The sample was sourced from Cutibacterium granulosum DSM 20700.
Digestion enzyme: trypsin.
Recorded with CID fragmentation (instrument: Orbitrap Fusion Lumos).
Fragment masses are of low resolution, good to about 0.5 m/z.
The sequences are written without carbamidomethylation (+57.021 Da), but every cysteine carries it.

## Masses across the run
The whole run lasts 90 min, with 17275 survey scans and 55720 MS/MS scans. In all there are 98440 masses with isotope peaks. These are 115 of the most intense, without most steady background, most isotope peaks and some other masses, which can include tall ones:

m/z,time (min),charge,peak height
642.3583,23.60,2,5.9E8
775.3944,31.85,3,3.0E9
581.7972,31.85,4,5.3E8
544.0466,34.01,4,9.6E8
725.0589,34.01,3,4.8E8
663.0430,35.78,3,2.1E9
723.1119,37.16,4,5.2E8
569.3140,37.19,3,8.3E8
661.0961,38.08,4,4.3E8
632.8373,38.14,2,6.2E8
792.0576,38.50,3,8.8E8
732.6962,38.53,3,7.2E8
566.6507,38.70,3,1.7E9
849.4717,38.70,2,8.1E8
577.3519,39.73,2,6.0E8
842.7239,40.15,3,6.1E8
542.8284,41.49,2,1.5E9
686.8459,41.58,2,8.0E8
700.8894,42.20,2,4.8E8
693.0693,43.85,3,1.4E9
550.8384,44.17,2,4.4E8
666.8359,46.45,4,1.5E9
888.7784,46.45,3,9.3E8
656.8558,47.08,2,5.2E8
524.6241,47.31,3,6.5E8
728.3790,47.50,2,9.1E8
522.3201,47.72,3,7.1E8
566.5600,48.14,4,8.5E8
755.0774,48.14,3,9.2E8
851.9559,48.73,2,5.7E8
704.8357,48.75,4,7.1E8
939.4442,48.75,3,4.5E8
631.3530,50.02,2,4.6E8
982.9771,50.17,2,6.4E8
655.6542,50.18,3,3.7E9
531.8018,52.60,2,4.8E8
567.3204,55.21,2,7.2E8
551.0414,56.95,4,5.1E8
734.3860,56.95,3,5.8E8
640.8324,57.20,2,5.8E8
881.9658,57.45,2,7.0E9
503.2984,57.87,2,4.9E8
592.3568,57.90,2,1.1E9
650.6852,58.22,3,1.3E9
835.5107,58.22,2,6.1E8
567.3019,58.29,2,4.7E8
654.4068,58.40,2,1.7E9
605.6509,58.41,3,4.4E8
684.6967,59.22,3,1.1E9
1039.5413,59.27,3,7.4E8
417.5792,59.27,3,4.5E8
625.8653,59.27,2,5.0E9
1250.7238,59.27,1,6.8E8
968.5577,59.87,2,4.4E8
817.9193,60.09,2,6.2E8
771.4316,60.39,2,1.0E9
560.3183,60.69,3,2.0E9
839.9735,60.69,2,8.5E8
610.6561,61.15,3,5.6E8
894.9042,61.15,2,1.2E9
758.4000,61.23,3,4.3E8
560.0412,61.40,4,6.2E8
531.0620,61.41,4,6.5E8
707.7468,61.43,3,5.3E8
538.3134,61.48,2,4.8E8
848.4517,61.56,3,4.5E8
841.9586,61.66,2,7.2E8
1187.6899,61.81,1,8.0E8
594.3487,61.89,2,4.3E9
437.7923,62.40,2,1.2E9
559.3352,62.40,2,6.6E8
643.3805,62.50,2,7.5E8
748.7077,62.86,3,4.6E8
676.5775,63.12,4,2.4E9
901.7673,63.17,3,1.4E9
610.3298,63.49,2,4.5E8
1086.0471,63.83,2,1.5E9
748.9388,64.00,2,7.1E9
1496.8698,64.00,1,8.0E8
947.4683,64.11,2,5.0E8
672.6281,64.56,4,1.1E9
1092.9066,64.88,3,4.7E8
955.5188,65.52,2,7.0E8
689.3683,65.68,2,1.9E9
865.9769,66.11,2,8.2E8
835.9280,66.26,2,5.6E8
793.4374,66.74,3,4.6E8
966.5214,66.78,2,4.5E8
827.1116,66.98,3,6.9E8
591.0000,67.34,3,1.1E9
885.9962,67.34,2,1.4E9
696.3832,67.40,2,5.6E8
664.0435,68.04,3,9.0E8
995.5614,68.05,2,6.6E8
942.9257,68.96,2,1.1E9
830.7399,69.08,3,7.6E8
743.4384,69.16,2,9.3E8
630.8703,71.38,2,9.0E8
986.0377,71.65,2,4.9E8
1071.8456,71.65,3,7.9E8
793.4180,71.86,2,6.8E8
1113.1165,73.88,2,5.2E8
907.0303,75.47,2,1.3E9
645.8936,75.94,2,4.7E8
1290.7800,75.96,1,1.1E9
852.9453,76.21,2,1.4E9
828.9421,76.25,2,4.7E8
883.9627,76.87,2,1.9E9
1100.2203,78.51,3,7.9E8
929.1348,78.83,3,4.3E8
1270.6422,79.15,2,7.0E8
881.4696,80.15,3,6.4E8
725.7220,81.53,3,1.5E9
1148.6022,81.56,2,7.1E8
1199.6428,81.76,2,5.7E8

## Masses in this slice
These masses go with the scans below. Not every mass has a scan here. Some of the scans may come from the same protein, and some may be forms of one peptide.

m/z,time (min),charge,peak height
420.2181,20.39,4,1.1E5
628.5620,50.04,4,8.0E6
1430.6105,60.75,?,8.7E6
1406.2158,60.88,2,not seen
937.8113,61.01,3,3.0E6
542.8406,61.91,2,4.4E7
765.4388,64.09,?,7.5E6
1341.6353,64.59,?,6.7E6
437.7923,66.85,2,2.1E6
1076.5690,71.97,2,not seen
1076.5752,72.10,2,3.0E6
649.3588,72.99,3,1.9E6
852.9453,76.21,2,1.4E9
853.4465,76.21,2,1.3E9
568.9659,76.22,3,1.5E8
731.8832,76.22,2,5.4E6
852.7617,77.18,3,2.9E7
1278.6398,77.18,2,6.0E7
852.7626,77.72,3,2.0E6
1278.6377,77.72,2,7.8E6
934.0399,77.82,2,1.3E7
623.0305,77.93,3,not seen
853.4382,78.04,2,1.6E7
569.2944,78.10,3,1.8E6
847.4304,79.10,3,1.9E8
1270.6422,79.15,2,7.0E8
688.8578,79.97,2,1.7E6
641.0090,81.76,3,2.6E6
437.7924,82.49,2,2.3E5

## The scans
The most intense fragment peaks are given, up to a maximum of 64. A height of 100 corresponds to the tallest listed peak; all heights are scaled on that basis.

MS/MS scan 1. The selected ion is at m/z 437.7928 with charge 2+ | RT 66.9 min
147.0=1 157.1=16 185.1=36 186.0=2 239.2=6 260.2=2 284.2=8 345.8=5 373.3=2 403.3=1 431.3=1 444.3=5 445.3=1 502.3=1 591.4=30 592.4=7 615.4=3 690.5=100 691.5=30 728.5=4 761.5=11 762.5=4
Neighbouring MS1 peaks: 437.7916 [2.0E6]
Top candidate: LAVFALLK, 0.99
Source protein: Aspartate ammonia-lyase (aspA, U1EXG3)
Fragment assignments: 147.0 y1, 260.2 y2, 373.3 y3, 444.3 y4, 591.4 y5, 690.5 y6, 345.8 y6++, 761.5 y7, 185.1 b2, 284.2 b3, 431.3 b4, 502.3 b5, 615.4 b6, 728.5 b7, 157.1 a2, 445.3 y4 M+1, 592.4 y5 M+1, 691.5 y6 M+1, 762.5 y7 M+1

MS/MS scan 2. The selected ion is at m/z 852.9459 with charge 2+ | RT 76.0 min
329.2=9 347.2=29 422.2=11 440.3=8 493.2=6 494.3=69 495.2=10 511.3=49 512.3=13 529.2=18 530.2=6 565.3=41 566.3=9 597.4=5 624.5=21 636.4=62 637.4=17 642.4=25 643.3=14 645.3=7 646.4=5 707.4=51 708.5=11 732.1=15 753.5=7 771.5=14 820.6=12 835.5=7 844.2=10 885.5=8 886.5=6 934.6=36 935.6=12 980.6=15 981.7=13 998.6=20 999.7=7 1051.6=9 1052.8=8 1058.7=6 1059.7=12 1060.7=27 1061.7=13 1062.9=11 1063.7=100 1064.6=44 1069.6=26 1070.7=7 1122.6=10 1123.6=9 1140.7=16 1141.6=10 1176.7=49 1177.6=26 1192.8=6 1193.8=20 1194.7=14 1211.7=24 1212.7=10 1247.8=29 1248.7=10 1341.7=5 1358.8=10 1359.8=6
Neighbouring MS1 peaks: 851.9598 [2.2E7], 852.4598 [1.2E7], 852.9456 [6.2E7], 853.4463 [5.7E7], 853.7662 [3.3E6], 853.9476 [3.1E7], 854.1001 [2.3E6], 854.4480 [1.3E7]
Top candidate: ELSQAIENLAAAFEAK, 0.99
Source protein: Aspartate ammonia-lyase (aspA, U1EXG3)
Fragment assignments: 347.2 y3, 494.3 y4, 565.3 y5, 636.4 y6, 707.4 y7, 820.6 y8, 934.6 y9, 1063.7 y10, 1176.7 y11, 1247.8 y12, 732.1 y14++, 529.2 b5, 642.4 b6, 771.5 b7, 885.5 b8, 998.6 b9, 1069.6 b10, 1140.7 b11, 1211.7 b12, 1358.8 b13, 329.2 y3-H2O, 440.3 b4-H2O, 511.3 b5-H2O, 753.5 b7-H2O, 980.6 b9-H2O, 1051.6 b10-H2O, 1122.6 b11-H2O, 1341.7 b13-NH3, 624.5 b6-H2O or y12++, 844.2 precursor-H2O++, 495.2 y4 M+1, 530.2 b5 M+1, 566.3 y5 M+1, 637.4 y6 M+1, 643.3 b6 M+1, 708.5 y7 M+1, 935.6 y9 M+1, 999.7 b9 M+1, 1064.6 y10 M+1, 1070.7 b10 M+1, 1141.6 b11 M+1, 1177.6 y11 M+1, 1212.7 b12 M+1, 1248.7 y12 M+1, 1359.8 b13 M+1

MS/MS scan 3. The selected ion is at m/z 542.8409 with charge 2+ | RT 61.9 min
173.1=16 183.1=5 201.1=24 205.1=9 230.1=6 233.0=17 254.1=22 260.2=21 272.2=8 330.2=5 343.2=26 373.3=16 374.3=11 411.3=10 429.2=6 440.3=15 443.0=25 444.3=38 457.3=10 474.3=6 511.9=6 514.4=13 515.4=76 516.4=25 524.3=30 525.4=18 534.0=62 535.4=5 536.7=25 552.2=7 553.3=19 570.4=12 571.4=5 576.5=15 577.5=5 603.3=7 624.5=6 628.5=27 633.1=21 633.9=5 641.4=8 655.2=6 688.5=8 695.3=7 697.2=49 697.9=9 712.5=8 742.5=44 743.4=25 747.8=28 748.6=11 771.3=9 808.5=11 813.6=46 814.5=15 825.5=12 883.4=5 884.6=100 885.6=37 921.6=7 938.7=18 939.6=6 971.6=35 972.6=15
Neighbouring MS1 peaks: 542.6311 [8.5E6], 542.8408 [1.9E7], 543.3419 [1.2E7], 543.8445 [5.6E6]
Top candidate: LSAANIAALLK, 0.99
Source protein: Histidine ammonia-lyase (H641_04834, U1GJC4)
Fragment assignments: 260.2 y2, 373.3 y3, 444.3 y4, 515.4 y5, 628.5 y6, 742.5 y7, 813.6 y8, 884.6 y9, 443.0 y9++, 971.6 y10, 201.1 b2, 272.2 b3, 343.2 b4, 457.3 b5, 570.4 b6, 641.4 b7, 712.5 b8, 825.5 b9, 938.7 b10, 183.1 b2-H2O, 254.1 b3-H2O, 440.3 b5-NH3, 553.3 b6-NH3, 624.5 b7-NH3, 695.3 b8-NH3, 808.5 b9-NH3, 921.6 b10-NH3, 173.1 a2, 429.2 a5, 534.0 precursor-H2O++, 516.4 y5 M+1, 571.4 b6 M+1, 743.4 y7 M+1, 814.5 y8 M+1, 885.6 y9 M+1, 939.6 b10 M+1, 972.6 y10 M+1

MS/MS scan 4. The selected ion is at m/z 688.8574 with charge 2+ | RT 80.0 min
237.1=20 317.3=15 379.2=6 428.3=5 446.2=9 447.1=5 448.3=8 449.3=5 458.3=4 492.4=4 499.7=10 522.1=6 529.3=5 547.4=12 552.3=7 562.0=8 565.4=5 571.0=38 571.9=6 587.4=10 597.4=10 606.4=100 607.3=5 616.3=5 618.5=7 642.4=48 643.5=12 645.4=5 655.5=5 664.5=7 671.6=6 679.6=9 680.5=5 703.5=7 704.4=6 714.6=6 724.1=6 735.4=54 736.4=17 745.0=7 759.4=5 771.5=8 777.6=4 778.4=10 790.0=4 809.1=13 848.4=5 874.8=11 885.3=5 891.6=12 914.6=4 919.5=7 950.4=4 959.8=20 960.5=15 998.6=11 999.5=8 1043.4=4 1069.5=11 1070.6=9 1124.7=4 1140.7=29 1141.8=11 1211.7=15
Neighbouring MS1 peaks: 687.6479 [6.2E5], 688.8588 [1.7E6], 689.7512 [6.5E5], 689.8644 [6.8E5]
Relative to scan 2, the neutral mass is about 328.18 Da lighter. Shared peaks include that scan's b5, b6, b7, b9, b10, b11 and b12. Moved by the same mass: that scan's y5 to 237.1 (y2 here), y7 to 379.2 (y4 here), y8 to 492.4 (y5 here), y9 to 606.4 (y6 here), y10 to 735.4 (y7 here).
Top candidate: ELSQAIENLAAAF, 0.98
Source protein: Aspartate ammonia-lyase (aspA, U1EXG3)
Fragment assignments: 237.1 y2, 379.2 y4, 492.4 y5, 606.4 y6, 735.4 y7, 848.4 y8, 919.5 y9, 458.3 b4, 529.3 b5, 642.4 b6, 771.5 b7, 998.6 b9, 1069.5 b10, 1140.7 b11, 1211.7 b12, 607.3 y6 M+1, 643.5 b6 M+1, 736.4 y7 M+1, 999.5 b9 M+1, 1070.6 b10 M+1, 1141.8 b11 M+1

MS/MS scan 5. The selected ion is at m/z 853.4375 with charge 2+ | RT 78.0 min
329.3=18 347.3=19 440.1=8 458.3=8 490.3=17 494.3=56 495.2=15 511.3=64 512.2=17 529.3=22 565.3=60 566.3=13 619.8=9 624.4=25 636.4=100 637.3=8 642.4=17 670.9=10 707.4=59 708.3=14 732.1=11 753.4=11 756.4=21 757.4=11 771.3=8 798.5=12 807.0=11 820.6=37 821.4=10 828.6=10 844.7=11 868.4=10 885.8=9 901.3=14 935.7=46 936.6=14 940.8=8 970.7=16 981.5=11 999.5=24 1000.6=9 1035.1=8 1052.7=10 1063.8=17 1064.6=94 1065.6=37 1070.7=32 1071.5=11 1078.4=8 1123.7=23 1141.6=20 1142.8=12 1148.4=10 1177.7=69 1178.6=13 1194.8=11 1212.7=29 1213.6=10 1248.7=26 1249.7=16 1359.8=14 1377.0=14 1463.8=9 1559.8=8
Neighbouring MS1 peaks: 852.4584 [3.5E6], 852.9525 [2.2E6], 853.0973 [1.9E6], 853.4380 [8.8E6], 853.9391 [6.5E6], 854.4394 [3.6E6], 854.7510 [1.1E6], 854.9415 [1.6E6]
Relative to scan 2, the neutral mass is about 0.98 Da heavier. The peaks in common include that scan's b6, b7, y3, y4, y5, y6, y7 and y8.
Top candidate: ELSQAIEN[+0.9840]LAAAFEAK, 0.98
Source protein: Aspartate ammonia-lyase (aspA, U1EXG3)
Fragment assignments: 347.3 y3, 494.3 y4, 565.3 y5, 636.4 y6, 707.4 y7, 820.6 y8, 935.7 y9, 1064.6 y10, 1177.7 y11, 1248.7 y12, 1463.8 y14, 458.3 b4, 529.3 b5, 642.4 b6, 771.3 b7, 999.5 b9, 1070.7 b10, 1141.6 b11, 1212.7 b12, 1359.8 b13, 1559.8 b15, 329.3 y3-H2O, 511.3 b5-H2O, 624.4 b6-H2O, 753.4 b7-H2O, 981.5 b9-H2O, 1123.7 b11-H2O, 844.7 precursor-H2O++, 495.2 y4 M+1, 512.2 b5-H2O M+1, 566.3 y5 M+1, 637.3 y6 M+1, 708.3 y7 M+1, 821.4 y8 M+1, 936.6 y9 M+1, 1000.6 b9 M+1, 1065.6 y10 M+1, 1071.5 b10 M+1, 1178.6 y11 M+1, 1213.6 b12 M+1, 1249.7 y12 M+1

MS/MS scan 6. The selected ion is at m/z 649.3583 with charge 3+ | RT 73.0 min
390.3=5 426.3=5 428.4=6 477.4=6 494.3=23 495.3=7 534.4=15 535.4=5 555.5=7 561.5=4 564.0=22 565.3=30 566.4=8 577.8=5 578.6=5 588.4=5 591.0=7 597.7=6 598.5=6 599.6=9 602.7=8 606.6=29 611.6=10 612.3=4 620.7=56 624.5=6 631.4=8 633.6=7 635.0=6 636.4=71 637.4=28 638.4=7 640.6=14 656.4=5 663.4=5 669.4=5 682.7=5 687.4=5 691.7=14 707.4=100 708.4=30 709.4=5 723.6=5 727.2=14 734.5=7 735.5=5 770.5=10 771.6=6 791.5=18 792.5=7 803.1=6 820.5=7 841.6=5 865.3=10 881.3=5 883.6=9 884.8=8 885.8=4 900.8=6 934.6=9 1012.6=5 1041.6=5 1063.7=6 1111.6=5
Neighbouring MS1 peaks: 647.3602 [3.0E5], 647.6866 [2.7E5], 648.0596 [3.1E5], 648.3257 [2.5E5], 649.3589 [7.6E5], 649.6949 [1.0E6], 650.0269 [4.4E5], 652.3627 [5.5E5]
Against scan 2, this peptide measures about 241.18 Da heavier. Shared peaks include that scan's y4, y5, y6, y7, y8, y9 and y10. Shifted by that mass: scan 2's b5 to 770.5 (b7 here), b6 to 883.6 (b8 here), b7 to 1012.6 (b9 here).
Top candidate: LKELSQAIENLAAAFEAK, 0.99
Source protein: Aspartate ammonia-lyase (aspA, U1EXG3)
Fragment assignments: 494.3 y4, 565.3 y5, 636.4 y6, 707.4 y7, 820.5 y8, 934.6 y9, 1063.7 y10, 624.5 y12++, 770.5 b7, 883.6 b8, 1012.6 b9, 564.0 b10++, 620.7 b11++, 691.7 b13++, 727.2 b14++, 865.3 b16++, 611.6 b11-H2O++, 791.5 b15-H2O++, 495.3 y4 M+1, 566.4 y5 M+1, 637.4 y6 M+1, 708.4 y7 M+1, 771.6 b7 M+1

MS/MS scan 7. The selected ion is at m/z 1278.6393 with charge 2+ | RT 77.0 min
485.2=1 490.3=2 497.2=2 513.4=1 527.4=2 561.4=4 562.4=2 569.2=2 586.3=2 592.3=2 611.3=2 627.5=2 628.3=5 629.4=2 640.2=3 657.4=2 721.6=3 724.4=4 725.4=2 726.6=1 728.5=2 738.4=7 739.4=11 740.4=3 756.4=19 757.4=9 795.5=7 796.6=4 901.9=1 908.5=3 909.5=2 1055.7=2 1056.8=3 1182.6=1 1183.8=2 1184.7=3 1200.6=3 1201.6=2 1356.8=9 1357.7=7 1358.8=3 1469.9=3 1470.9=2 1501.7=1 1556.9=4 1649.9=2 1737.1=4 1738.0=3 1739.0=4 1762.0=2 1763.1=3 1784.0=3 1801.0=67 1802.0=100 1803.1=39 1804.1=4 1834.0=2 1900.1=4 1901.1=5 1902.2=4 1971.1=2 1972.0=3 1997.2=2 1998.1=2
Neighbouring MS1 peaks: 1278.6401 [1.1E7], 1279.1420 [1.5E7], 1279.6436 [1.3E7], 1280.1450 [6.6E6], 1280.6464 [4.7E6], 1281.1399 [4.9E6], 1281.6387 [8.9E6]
Top candidate: TQLQDAVPM[+15.9949]SLGDEFIAYATTLR, 0.99
Source protein: Aspartate ammonia-lyase (aspA, U1EXG3)
Fragment assignments: 490.3 y4, 561.4 y5, 724.4 y6, 795.5 y7, 908.5 y8, 1055.7 y9, 1184.7 y10, 1356.8 y12, 1469.9 y13, 1556.9 y14, 1801.0 y16, 1900.1 y17, 586.3 b5, 657.4 b6, 756.4 b7, 1200.6 b11, 1501.7 b14, 1762.0 b16, 1784.0 y16-NH3, 738.4 b7-H2O, 739.4 b7-NH3, 728.5 a7, 562.4 y5 M+1, 725.4 y6 M+1, 740.4 b7-NH3 M+1, 757.4 b7 M+1, 796.6 y7 M+1, 909.5 y8 M+1, 1201.6 b11 M+1, 1357.7 y12 M+1, 1470.9 y13 M+1

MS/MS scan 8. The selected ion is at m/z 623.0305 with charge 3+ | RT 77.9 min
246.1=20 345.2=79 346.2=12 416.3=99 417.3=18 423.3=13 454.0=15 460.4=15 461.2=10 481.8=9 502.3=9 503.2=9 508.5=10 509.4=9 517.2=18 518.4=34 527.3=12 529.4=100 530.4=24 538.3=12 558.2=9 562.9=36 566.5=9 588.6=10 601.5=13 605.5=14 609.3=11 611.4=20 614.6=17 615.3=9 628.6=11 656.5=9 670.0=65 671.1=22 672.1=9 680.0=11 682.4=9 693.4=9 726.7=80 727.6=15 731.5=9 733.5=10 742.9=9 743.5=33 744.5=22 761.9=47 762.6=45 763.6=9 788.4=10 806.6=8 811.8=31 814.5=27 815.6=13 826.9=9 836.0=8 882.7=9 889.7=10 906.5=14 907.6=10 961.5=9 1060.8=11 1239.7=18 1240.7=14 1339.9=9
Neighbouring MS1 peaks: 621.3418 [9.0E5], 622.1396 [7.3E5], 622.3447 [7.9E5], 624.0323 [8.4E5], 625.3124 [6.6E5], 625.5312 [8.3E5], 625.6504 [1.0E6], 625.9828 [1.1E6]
Top candidate: PVLIGPDLTFADVIAVAR, 0.99
Source protein: Histidine ammonia-lyase (H641_04834, U1GJC4)
Fragment assignments: 246.1 y2, 345.2 y3, 416.3 y4, 529.4 y5, 628.6 y6, 743.5 y7, 814.5 y8, 961.5 y9, 588.6 y11++, 836.0 y16++, 423.3 b4, 906.5 b9, 454.0 b9++, 527.3 b10++, 562.9 b11++, 1239.7 b12, 670.0 b13++, 726.7 b14++, 761.9 b15++, 811.8 b16++, 518.4 b10-H2O++, 611.4 y6-NH3 or b12-H2O++, 417.3 y4 M+1, 530.4 y5 M+1, 815.6 y8 M+1, 907.6 b9 M+1, 1240.7 b12 M+1

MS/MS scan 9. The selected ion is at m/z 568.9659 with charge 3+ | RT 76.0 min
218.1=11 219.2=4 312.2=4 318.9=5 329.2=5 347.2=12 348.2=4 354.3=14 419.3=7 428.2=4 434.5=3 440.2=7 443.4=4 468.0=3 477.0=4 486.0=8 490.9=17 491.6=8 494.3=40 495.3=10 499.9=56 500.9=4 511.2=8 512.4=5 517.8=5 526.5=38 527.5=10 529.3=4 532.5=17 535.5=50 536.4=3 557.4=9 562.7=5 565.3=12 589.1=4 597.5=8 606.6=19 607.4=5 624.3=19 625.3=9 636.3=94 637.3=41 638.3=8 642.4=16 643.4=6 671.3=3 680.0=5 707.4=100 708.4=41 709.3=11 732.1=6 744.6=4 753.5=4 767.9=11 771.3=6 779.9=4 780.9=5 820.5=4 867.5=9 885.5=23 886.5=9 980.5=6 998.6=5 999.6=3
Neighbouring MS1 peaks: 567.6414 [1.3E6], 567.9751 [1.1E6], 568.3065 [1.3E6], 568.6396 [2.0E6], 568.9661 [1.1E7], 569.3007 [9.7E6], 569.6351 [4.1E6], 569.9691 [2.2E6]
Same neutral mass as scan 2, at another charge and at about the same time. Shared peaks include that scan's b9, y3, y4, y5, y6, y7, y8 and y14++.
Top candidate: ELSQAIENLAAAFEAK, 0.99
Source protein: Aspartate ammonia-lyase (aspA, U1EXG3)
Fragment assignments: 218.1 y2, 347.2 y3, 494.3 y4, 565.3 y5, 636.3 y6, 707.4 y7, 354.3 y7++, 820.5 y8, 532.5 y10++, 732.1 y14++, 529.3 b5, 642.4 b6, 885.5 b8, 443.4 b8++, 998.6 b9, 499.9 b9++, 535.5 b10++, 606.6 b12++, 744.6 b14++, 312.2 b3-H2O, 867.5 b8-H2O, 980.5 b9-H2O, 490.9 b9-H2O++, 526.5 b10-H2O++, 624.3 y12++ or b6-H2O, 495.3 y4 M+1, 637.3 y6 M+1, 643.4 b6 M+1, 708.4 y7 M+1, 886.5 b8 M+1, 999.6 b9 M+1

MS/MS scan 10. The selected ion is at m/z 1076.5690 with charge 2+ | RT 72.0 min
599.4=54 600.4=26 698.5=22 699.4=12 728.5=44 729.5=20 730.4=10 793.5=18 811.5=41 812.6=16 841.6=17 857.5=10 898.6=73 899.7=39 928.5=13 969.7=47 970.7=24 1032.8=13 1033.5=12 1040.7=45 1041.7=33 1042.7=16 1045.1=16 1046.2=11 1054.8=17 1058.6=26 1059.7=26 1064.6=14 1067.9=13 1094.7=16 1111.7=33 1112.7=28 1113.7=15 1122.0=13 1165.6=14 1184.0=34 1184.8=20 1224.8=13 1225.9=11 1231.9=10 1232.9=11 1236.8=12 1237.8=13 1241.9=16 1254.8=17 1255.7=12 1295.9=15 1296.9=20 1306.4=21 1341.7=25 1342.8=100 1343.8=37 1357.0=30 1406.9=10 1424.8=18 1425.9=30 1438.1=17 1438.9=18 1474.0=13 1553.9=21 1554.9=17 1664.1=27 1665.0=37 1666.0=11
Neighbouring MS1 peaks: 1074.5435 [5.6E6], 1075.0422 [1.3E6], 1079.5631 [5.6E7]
Top candidate: AGTQMPAAEALAAAGLEPITLR, 0.90
Source protein: Histidine ammonia-lyase (H641_04834, U1GJC4)
Fragment assignments: 599.4 y5, 841.6 y7, 898.6 y8, 969.7 y9, 1040.7 y10, 1111.7 y11, 1224.8 y12, 1295.9 y13, 1664.1 y17, 857.5 b9, 928.5 b10, 1254.8 b14, 1553.9 b17, 1165.6 b13-H2O, 1236.8 b14-H2O, 728.5 y6 or b8, 1094.7 b12-H2O or y11-NH3, 1406.9 b16-H2O or y14-H2O, 1424.8 b16 or y14, 1067.9 precursor-H2O++, 600.4 y5 M+1, 899.7 y8 M+1, 970.7 y9 M+1, 1225.9 y12 M+1, 1255.7 b14 M+1, 1554.9 b17 M+1

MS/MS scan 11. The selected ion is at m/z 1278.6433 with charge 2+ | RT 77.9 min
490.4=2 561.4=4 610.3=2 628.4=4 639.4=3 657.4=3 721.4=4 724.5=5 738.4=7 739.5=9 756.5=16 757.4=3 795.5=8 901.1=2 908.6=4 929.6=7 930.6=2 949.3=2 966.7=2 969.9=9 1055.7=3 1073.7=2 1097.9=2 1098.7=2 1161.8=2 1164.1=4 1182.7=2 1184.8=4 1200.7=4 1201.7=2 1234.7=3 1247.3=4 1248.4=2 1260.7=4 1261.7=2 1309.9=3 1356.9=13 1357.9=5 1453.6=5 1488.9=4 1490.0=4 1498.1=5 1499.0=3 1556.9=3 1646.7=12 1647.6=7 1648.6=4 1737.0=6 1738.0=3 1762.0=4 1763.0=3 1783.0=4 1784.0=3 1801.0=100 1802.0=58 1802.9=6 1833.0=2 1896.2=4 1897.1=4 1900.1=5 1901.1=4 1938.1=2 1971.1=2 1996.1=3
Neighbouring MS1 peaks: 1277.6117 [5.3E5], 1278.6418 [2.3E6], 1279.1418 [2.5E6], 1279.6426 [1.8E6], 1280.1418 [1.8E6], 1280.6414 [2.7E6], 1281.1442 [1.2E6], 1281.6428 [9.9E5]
Same precursor as scan 7. Shared peaks include scan 7's y7, y8, y9, y10, y12, y14, y16 and y17.
Top candidate: TQLQDAVPM[+15.9949]SLGDEFIAYATTLR, 0.99
Source protein: Aspartate ammonia-lyase (aspA, U1EXG3)
Fragment assignments: 490.4 y4, 561.4 y5, 724.5 y6, 795.5 y7, 908.6 y8, 1055.7 y9, 1184.8 y10, 1356.9 y12, 1556.9 y14, 1801.0 y16, 901.1 y16++, 1900.1 y17, 1971.1 y18, 657.4 b6, 756.5 b7, 1200.7 b11, 1762.0 b16, 1833.0 b17, 1996.1 b18, 1783.0 y16-H2O, 639.4 b6-H2O, 738.4 b7-H2O, 739.5 b7-NH3, 1182.7 b11-H2O, 757.4 b7 M+1, 1201.7 b11 M+1, 1357.9 y12 M+1, 1763.0 b16 M+1, 1802.0 y16 M+1, 1901.1 y17 M+1

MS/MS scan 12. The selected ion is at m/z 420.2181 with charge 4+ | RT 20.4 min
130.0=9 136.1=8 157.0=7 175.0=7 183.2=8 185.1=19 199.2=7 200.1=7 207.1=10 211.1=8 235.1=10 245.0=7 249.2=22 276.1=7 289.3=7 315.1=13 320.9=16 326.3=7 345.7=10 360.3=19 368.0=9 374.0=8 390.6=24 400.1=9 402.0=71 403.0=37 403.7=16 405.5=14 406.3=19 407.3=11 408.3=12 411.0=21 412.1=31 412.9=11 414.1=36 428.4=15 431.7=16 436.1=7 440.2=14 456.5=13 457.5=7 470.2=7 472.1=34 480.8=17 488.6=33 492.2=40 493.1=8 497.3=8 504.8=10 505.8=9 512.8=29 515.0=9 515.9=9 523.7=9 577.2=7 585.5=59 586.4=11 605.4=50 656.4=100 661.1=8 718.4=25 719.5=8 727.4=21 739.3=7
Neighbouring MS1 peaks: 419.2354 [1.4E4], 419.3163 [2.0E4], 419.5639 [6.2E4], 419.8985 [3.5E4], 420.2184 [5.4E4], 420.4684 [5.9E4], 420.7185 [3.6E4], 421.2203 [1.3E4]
Top candidate: GRYDLIHPNDHVNK, 0.99
Source protein: Aspartate ammonia-lyase (aspA, U1EXG3)
Fragment assignments: 360.3 y3, 497.3 y4, 412.1 y7++, 480.8 y8++, 492.2 b4, 605.4 b5, 718.4 b6, 428.4 b7++, 136.1 Y immonium, 493.1 b4 M+1, 719.5 b6 M+1

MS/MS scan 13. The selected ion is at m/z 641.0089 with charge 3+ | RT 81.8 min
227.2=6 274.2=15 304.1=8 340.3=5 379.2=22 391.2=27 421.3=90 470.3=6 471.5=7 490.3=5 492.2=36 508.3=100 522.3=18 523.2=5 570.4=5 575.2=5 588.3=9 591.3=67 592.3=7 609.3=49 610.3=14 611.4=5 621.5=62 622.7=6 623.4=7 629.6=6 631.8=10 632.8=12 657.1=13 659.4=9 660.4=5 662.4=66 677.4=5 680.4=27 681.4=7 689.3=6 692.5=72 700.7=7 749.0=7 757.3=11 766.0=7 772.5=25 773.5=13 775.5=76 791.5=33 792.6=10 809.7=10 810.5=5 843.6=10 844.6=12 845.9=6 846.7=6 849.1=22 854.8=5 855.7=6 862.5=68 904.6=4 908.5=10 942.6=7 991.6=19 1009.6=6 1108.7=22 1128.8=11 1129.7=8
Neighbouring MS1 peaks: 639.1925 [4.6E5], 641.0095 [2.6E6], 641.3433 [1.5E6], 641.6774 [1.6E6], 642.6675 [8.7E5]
Top candidate: VLDFLAIAVADLASMSER, 0.99
Source protein: Histidine ammonia-lyase (H641_04834, U1GJC4)
Fragment assignments: 304.1 y2, 391.2 y3, 522.3 y4, 609.3 y5, 680.4 y6, 908.5 y8, 490.3 y9++, 631.8 y12++, 588.3 b5, 659.4 b6, 772.5 b7, 843.6 b8, 942.6 b9, 1128.8 b11, 621.5 b12++, 657.1 b13++, 700.7 b14++, 766.0 b15++, 809.7 b16++, 591.3 y5-H2O, 570.4 b5-H2O, 523.2 y4 M+1, 610.3 y5 M+1, 681.4 y6 M+1, 773.5 b7 M+1, 1129.7 b11 M+1

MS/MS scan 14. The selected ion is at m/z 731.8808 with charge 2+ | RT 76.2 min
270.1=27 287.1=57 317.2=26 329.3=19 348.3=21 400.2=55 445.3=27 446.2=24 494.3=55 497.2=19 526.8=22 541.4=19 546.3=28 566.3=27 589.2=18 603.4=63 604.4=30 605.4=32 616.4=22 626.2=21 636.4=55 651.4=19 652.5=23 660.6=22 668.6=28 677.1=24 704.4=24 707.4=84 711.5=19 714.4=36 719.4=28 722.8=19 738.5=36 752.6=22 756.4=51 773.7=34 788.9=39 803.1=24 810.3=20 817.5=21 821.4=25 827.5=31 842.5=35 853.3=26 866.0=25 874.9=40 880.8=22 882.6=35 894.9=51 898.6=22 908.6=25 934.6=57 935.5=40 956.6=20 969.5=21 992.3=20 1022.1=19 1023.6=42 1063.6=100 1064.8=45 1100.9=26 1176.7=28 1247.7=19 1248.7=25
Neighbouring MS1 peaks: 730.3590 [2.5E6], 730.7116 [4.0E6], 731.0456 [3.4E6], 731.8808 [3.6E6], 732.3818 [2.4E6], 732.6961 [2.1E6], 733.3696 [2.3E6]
Against scan 9, the neutral mass is about 242.13 Da lighter. The two peak together, so the shorter may have broken off the longer in the ion source. The peaks in common include scan 9's y4, y6 and y7. Shifted by that mass: scan 9's b5 to 287.1 (b3 here), b6 to 400.2 (b4 here), b9 to 756.4 (b7 here).
Top candidate: SQAIENLAAAFEAK, 0.99
Source protein: Aspartate ammonia-lyase (aspA, U1EXG3)
Fragment assignments: 494.3 y4, 636.4 y6, 707.4 y7, 934.6 y9, 1063.6 y10, 1176.7 y11, 1247.7 y12, 287.1 b3, 400.2 b4, 756.4 b7, 827.5 b8, 898.6 b9, 969.5 b10, 329.3 y3-H2O, 270.1 b3-NH3, 626.2 b6-NH3, 810.3 b8-NH3, 935.5 y9 M+1, 1064.8 y10 M+1

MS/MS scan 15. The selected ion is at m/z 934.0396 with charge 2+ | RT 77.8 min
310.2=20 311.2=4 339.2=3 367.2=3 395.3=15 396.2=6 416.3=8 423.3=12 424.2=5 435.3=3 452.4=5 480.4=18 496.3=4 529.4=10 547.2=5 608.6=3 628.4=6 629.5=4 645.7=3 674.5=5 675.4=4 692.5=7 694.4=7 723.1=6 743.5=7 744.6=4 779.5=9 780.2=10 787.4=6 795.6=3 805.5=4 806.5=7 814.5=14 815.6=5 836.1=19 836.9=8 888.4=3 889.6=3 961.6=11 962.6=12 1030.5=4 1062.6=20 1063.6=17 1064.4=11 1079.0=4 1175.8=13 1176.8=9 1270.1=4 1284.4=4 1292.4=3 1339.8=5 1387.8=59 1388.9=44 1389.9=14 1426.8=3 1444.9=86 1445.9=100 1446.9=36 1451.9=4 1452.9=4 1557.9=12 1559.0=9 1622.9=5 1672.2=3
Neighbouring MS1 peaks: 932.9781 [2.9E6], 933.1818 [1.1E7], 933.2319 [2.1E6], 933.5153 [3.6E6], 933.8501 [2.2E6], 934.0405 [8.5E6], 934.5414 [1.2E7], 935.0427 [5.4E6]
Same neutral mass as scan 8, at another charge and at about the same time. The peaks in common include that scan's b4, y4, y5, y6, y7, y8, y9 and y16++.
Top candidate: PVLIGPDLTFADVIAVAR, 0.99
Source protein: Histidine ammonia-lyase (H641_04834, U1GJC4)
Fragment assignments: 416.3 y4, 529.4 y5, 628.4 y6, 743.5 y7, 814.5 y8, 961.6 y9, 1062.6 y10, 1175.8 y11, 1387.8 y13, 694.4 y13++, 1444.9 y14, 723.1 y14++, 1557.9 y15, 779.5 y15++, 836.1 y16++, 310.2 b3, 423.3 b4, 480.4 b5, 692.5 b7, 805.5 b8, 1451.9 b14, 1426.8 y14-H2O, 674.5 b7-H2O, 889.6 b9-NH3, 395.3 a4, 452.4 a5, 744.6 y7 M+1, 815.6 y8 M+1, 1063.6 y10 M+1, 1176.8 y11 M+1, 1388.9 y13 M+1, 1559.0 y15 M+1

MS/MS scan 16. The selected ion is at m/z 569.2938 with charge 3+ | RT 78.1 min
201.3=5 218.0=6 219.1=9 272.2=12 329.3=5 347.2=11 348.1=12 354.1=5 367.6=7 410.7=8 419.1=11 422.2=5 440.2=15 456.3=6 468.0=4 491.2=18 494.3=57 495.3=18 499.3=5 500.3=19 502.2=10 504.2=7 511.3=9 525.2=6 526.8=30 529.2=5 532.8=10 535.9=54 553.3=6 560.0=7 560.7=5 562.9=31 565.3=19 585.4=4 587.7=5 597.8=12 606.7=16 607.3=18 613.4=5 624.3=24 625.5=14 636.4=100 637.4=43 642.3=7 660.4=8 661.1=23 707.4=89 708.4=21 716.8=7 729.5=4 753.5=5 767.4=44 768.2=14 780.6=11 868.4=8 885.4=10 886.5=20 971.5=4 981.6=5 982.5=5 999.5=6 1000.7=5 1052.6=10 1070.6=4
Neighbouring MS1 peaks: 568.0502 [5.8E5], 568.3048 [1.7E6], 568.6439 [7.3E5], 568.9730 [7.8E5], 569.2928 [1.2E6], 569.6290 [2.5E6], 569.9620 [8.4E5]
Same neutral mass as scan 5, in a different charge state and at about the same time. The peaks in common include scan 5's b6, b9, b10, y3, y4, y5, y6 and y7.
Top candidate: ELSQAIEN[+0.9840]LAAAFEAK, 0.98
Source protein: Aspartate ammonia-lyase (aspA, U1EXG3)
Fragment assignments: 218.0 y2, 347.2 y3, 494.3 y4, 565.3 y5, 636.4 y6, 707.4 y7, 410.7 y8++, 532.8 y10++, 529.2 b5, 642.3 b6, 886.5 b8, 999.5 b9, 500.3 b9++, 1070.6 b10, 535.9 b10++, 606.7 b12++, 780.6 b15++, 329.3 y3-H2O, 440.2 b4-H2O, 511.3 b5-H2O, 868.4 b8-H2O, 1052.6 b10-H2O, 526.8 b10-H2O++, 597.8 b12-H2O++, 495.3 y4 M+1, 637.4 y6 M+1, 708.4 y7 M+1, 1000.7 b9 M+1

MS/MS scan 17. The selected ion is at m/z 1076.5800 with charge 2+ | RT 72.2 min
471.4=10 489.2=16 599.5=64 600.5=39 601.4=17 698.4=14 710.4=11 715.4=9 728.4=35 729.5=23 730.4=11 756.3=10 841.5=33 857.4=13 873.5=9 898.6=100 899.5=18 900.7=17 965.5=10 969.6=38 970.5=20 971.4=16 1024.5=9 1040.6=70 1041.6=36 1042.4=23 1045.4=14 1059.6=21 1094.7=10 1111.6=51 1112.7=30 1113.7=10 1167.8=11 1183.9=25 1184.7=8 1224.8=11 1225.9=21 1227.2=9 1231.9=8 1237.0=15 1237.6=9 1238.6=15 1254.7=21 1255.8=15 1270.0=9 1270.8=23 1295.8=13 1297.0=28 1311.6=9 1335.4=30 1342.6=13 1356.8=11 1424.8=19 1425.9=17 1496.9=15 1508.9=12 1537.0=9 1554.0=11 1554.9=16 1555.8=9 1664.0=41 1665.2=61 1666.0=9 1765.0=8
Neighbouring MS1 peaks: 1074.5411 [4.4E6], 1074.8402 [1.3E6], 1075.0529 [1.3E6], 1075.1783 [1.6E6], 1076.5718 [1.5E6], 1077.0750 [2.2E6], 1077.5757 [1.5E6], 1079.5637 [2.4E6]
The same precursor as scan 10 and at about the same time. Recurring here: that scan's y7, y8, y9, y10, y11, y12, y13 and y17.
Top candidate: AGTQMPAAEALAAAGLEPITLR, 0.99
Source protein: Histidine ammonia-lyase (H641_04834, U1GJC4)
Fragment assignments: 599.5 y5, 728.4 y6, 841.5 y7, 898.6 y8, 969.6 y9, 1040.6 y10, 1111.6 y11, 1224.8 y12, 1295.8 y13, 1664.0 y17, 489.2 b5, 857.4 b9, 1254.7 b14, 1311.6 b15, 1554.0 b17, 710.4 b8-H2O, 1024.5 b11-NH3, 1237.6 b14-NH3, 1094.7 y11-NH3 or b12-H2O, 1424.8 b16 or y14, 899.5 y8 M+1, 970.5 y9 M+1, 1255.8 b14 M+1

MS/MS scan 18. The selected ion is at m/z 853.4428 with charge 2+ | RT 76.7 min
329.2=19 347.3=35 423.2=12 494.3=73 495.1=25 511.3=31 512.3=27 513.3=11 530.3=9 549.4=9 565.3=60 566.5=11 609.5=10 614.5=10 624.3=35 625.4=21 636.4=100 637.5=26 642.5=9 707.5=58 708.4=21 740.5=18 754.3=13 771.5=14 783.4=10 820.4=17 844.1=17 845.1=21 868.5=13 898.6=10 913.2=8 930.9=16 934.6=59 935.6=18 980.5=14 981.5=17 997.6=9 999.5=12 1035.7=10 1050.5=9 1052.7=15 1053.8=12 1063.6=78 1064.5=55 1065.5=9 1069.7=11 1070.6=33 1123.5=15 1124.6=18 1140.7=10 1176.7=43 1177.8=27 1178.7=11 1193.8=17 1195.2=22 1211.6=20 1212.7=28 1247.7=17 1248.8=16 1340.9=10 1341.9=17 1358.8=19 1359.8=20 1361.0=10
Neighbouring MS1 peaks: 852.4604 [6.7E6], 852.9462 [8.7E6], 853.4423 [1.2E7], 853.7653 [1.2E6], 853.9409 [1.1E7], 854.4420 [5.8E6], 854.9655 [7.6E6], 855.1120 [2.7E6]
Top candidate: ELSQAIENLAAAFEAK via the M+1 peak, 0.40; else ELSQAIEN[+0.9840]LAAAFEAK, 0.30; else ELSQ[+0.9840]AIENLAAAFEAK, 0.15; else none of these, 0.15
Source protein: Aspartate ammonia-lyase (aspA, U1EXG3)
Fragment assignments, assuming the first: 347.3 y3, 494.3 y4, 565.3 y5, 636.4 y6, 707.5 y7, 820.4 y8, 934.6 y9, 1063.6 y10, 1176.7 y11, 1247.7 y12, 642.5 b6, 771.5 b7, 1069.7 b10, 1140.7 b11, 1211.6 b12, 1358.8 b13, 511.3 b5-H2O, 754.3 b7-NH3, 868.5 b8-NH3, 980.5 b9-H2O, 981.5 b9-NH3, 1052.7 b10-NH3, 1123.5 b11-NH3, 624.3 y12++ or b6-H2O, 844.1 precursor-H2O++, 495.1 y4 M+1, 566.5 y5 M+1, 637.5 y6 M+1, 708.4 y7 M+1, 935.6 y9 M+1, 1053.8 b10-NH3 M+1, 1064.5 y10 M+1, 1177.8 y11 M+1, 1248.8 y12 M+1, 1359.8 b13 M+1

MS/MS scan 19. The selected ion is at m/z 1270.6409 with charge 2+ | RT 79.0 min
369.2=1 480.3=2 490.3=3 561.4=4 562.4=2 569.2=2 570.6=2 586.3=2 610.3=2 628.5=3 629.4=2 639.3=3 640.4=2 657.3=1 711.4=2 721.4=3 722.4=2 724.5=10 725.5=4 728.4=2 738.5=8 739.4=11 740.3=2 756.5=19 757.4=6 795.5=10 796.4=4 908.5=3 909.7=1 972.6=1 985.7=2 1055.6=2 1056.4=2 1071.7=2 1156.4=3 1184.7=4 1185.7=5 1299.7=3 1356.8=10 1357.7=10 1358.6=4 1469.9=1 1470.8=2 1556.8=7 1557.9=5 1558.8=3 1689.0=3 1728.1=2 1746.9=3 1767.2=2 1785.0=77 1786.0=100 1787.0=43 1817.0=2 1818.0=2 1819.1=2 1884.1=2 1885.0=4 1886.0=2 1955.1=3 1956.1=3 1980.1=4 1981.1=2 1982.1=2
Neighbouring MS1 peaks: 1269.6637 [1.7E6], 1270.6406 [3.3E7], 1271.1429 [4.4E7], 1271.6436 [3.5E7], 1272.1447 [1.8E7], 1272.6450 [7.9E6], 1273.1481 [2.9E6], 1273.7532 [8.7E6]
Compared with scan 7, the neutral mass is about 16.00 Da lighter. The peaks in common include that scan's y4, y5, y6, y7, y8, y9, y12 and y14. Moved by the same mass: scan 7's y16 to 1785.0, y17 to 1884.1.
Top candidate: TQLQDAVPMSLGDEFIAYATTLR, 0.99
Source protein: Aspartate ammonia-lyase (aspA, U1EXG3)
Fragment assignments: 490.3 y4, 561.4 y5, 724.5 y6, 795.5 y7, 908.5 y8, 1055.6 y9, 1299.7 y11, 1356.8 y12, 1556.8 y14, 1785.0 y16, 1884.1 y17, 1955.1 y18, 1156.4 y21++, 756.5 b7, 1817.0 b17, 1980.1 b18, 639.3 b6-H2O, 738.5 b7-H2O, 739.4 b7-NH3, 562.4 y5 M+1, 725.5 y6 M+1, 740.3 b7-NH3 M+1, 757.4 b7 M+1, 796.4 y7 M+1, 909.7 y8 M+1, 1056.4 y9 M+1, 1357.7 y12 M+1, 1557.9 y14 M+1, 1786.0 y16 M+1, 1818.0 b17 M+1, 1956.1 y18 M+1, 1981.1 b18 M+1

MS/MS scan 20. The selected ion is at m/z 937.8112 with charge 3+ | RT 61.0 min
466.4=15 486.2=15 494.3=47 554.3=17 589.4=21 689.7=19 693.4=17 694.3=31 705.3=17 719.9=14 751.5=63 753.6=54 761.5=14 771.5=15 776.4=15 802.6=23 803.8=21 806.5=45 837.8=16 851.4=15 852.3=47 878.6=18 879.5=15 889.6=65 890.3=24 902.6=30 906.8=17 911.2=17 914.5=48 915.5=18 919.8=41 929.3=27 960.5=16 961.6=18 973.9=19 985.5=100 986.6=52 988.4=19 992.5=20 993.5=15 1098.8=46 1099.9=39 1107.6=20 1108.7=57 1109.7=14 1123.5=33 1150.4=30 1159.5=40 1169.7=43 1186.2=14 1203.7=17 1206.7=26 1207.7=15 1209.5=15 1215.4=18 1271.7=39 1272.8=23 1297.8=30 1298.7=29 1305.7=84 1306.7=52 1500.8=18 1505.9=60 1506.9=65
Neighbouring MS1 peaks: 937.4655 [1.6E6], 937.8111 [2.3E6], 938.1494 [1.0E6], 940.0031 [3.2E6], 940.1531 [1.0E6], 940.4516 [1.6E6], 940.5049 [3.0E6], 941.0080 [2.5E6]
Top candidate: AADHVAQLADDVVPHYGISTGFGALASK via the M+1 peak, 0.90
Source protein: Histidine ammonia-lyase (H641_04834, U1GJC4)
Fragment assignments: 851.4 y9, 1108.7 y12, 1271.7 y13, 705.3 y14++, 1505.9 y15, 753.6 y15++, 1123.5 y22++, 1159.5 y23++, 494.3 b5, 806.5 b8, 992.5 b10, 1107.6 b11, 554.3 b11++, 1206.7 b12, 1305.7 b13, 761.5 b15-H2O++, 693.4 y7 or b7, 852.3 b16++ or y17++, 993.5 b10 M+1, 1109.7 y12 M+1, 1207.7 b12 M+1, 1272.8 y13 M+1, 1306.7 b13 M+1, 1506.9 y15 M+1

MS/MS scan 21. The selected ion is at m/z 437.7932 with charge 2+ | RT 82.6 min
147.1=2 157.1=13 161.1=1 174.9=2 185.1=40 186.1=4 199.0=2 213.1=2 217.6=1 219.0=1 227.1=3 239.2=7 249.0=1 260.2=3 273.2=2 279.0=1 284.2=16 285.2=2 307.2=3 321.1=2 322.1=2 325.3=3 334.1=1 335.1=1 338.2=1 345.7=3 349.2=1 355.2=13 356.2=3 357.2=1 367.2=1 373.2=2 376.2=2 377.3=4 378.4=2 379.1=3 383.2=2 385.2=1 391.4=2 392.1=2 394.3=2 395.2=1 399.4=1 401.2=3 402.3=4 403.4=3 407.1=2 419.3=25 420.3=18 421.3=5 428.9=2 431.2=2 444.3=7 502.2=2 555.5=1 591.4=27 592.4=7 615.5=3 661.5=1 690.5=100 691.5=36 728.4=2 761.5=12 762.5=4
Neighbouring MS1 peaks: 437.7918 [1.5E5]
Same precursor as scan 1, but 16 min later. Shared peaks include scan 1's b4, b6, b7, y2, y4, y5, y6 and y7.
Top candidate: LAVFALLK, 0.99
Source protein: Aspartate ammonia-lyase (aspA, U1EXG3)
Fragment assignments: 260.2 y2, 444.3 y4, 591.4 y5, 690.5 y6, 761.5 y7, 185.1 b2, 284.2 b3, 431.2 b4, 615.5 b6, 728.4 b7, 355.2 y3-H2O, 157.1 a2, 428.9 precursor-H2O++, 592.4 y5 M+1, 691.5 y6 M+1, 762.5 y7 M+1

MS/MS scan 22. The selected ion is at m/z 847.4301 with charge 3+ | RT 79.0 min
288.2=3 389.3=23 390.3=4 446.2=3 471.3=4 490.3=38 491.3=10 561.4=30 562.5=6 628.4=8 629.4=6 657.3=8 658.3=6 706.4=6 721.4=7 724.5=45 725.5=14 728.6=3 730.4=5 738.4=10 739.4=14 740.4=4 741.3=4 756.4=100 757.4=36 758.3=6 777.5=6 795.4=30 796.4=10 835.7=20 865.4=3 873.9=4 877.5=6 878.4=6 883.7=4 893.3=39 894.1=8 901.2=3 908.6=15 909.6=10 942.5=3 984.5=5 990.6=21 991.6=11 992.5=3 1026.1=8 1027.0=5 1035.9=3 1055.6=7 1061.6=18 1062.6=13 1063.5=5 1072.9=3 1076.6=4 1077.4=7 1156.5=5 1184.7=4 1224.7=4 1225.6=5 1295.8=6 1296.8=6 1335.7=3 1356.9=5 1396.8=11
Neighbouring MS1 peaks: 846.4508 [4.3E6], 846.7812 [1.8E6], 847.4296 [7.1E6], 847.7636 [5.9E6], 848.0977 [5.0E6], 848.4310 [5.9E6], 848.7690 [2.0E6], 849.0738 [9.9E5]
Same neutral mass as scan 19, in a different charge state and at about the same time. The peaks in common include that scan's b7, y4, y5, y6, y7, y8 and y9.
Top candidate: TQLQDAVPMSLGDEFIAYATTLR, 0.99
Source protein: Aspartate ammonia-lyase (aspA, U1EXG3)
Fragment assignments: 288.2 y2, 389.3 y3, 490.3 y4, 561.4 y5, 724.5 y6, 795.4 y7, 908.6 y8, 1055.6 y9, 893.3 y16++, 942.5 y17++, 471.3 b4, 657.3 b6, 756.4 b7, 984.5 b9, 990.6 b18++, 1026.1 b19++, 1076.6 b20++, 706.4 y6-H2O, 777.5 y7-H2O, 835.7 y15-H2O++, 738.4 b7-H2O, 739.4 b7-NH3, 390.3 y3 M+1, 491.3 y4 M+1, 562.5 y5 M+1, 725.5 y6 M+1, 740.4 b7-NH3 M+1, 757.4 b7 M+1, 796.4 y7 M+1, 909.6 y8 M+1

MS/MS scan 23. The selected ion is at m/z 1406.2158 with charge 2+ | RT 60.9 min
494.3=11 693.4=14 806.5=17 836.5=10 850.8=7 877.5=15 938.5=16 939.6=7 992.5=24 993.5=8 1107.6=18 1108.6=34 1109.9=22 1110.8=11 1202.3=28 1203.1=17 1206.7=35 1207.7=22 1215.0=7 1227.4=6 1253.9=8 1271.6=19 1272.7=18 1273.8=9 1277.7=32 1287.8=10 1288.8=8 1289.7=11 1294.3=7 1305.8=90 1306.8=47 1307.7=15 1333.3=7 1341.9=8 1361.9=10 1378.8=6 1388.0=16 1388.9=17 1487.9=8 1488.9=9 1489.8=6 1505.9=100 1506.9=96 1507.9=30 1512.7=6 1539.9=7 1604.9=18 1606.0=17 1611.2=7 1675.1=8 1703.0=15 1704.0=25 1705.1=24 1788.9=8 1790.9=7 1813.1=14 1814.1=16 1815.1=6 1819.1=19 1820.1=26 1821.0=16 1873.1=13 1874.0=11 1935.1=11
Top candidate: AADHVAQLADDVVPHYGISTGFGALASK via the M+1 peak, 0.90
Source protein: Histidine ammonia-lyase (H641_04834, U1GJC4)
Fragment assignments: 938.5 y10, 1108.6 y12, 1271.6 y13, 1505.9 y15, 1604.9 y16, 1704.0 y17, 1819.1 y18, 494.3 b5, 806.5 b8, 877.5 b9, 992.5 b10, 1107.6 b11, 1206.7 b12, 1305.8 b13, 1539.9 b15, 1703.0 b16, 1873.1 b18, 1487.9 y15-H2O, 1488.9 y15-NH3, 1287.8 b13-H2O, 693.4 b7 or y7, 1253.9 b25++ or y13-H2O, 939.6 y10 M+1, 993.5 b10 M+1, 1207.7 b12 M+1, 1272.7 y13 M+1, 1306.8 b13 M+1, 1489.8 y15-NH3 M+1, 1506.9 y15 M+1, 1606.0 y16 M+1, 1705.1 y17 M+1, 1820.1 y18 M+1, 1874.0 b18 M+1

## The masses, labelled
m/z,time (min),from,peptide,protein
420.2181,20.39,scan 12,GRYDLIHPNDHVNK,aspA
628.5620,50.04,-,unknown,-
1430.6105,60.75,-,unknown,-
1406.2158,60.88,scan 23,AADHVAQLADDVVPHYGISTGFGALASK via the M+1 peak,Histidine ammonia-lyase (U1GJC4)
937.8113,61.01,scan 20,AADHVAQLADDVVPHYGISTGFGALASK via the M+1 peak,Histidine ammonia-lyase (U1GJC4)
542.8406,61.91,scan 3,LSAANIAALLK,Histidine ammonia-lyase (U1GJC4)
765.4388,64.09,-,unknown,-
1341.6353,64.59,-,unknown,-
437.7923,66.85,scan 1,LAVFALLK,aspA
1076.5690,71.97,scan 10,AGTQMPAAEALAAAGLEPITLR,Histidine ammonia-lyase (U1GJC4)
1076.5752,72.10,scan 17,AGTQMPAAEALAAAGLEPITLR,Histidine ammonia-lyase (U1GJC4)
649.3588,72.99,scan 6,LKELSQAIENLAAAFEAK,aspA
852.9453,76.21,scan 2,ELSQAIENLAAAFEAK,aspA
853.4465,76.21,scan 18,ELSQAIENLAAAFEAK via the M+1 peak (modification uncertain),aspA
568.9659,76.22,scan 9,ELSQAIENLAAAFEAK,aspA
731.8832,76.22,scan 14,SQAIENLAAAFEAK,aspA
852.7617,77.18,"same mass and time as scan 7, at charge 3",TQLQDAVPM[+15.9949]SLGDEFIAYATTLR,aspA
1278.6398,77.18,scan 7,TQLQDAVPM[+15.9949]SLGDEFIAYATTLR,aspA
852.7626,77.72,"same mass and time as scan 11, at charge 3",TQLQDAVPM[+15.9949]SLGDEFIAYATTLR,aspA
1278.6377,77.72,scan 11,TQLQDAVPM[+15.9949]SLGDEFIAYATTLR,aspA
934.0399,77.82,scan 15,PVLIGPDLTFADVIAVAR,Histidine ammonia-lyase (U1GJC4)
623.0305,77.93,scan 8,PVLIGPDLTFADVIAVAR,Histidine ammonia-lyase (U1GJC4)
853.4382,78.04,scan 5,ELSQAIEN[+0.9840]LAAAFEAK,aspA
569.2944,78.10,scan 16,ELSQAIEN[+0.9840]LAAAFEAK,aspA
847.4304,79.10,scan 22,TQLQDAVPMSLGDEFIAYATTLR,aspA
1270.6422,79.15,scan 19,TQLQDAVPMSLGDEFIAYATTLR,aspA
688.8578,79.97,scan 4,ELSQAIENLAAAF,aspA
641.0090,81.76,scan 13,VLDFLAIAVADLASMSER,Histidine ammonia-lyase (U1GJC4)
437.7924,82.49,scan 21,LAVFALLK,aspA

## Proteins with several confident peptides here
- Scans 1, 2, 4, 5, 6, 7, 9, 11, 12, 14, 16, 18, 19, 21 and 22: 7 peptides of Aspartate ammonia-lyase (aspA, U1EXG3). These scans cover residues 38-51, 65-88 and 101-123 of its 407 residues.
- Scans 3, 8, 10, 13, 15, 17, 20 and 23: 5 peptides of Histidine ammonia-lyase (H641_04834, U1GJC4). These scans cover residues 2-19, 37-64, 165-186, 251-261 and 337-354 of its 508 residues.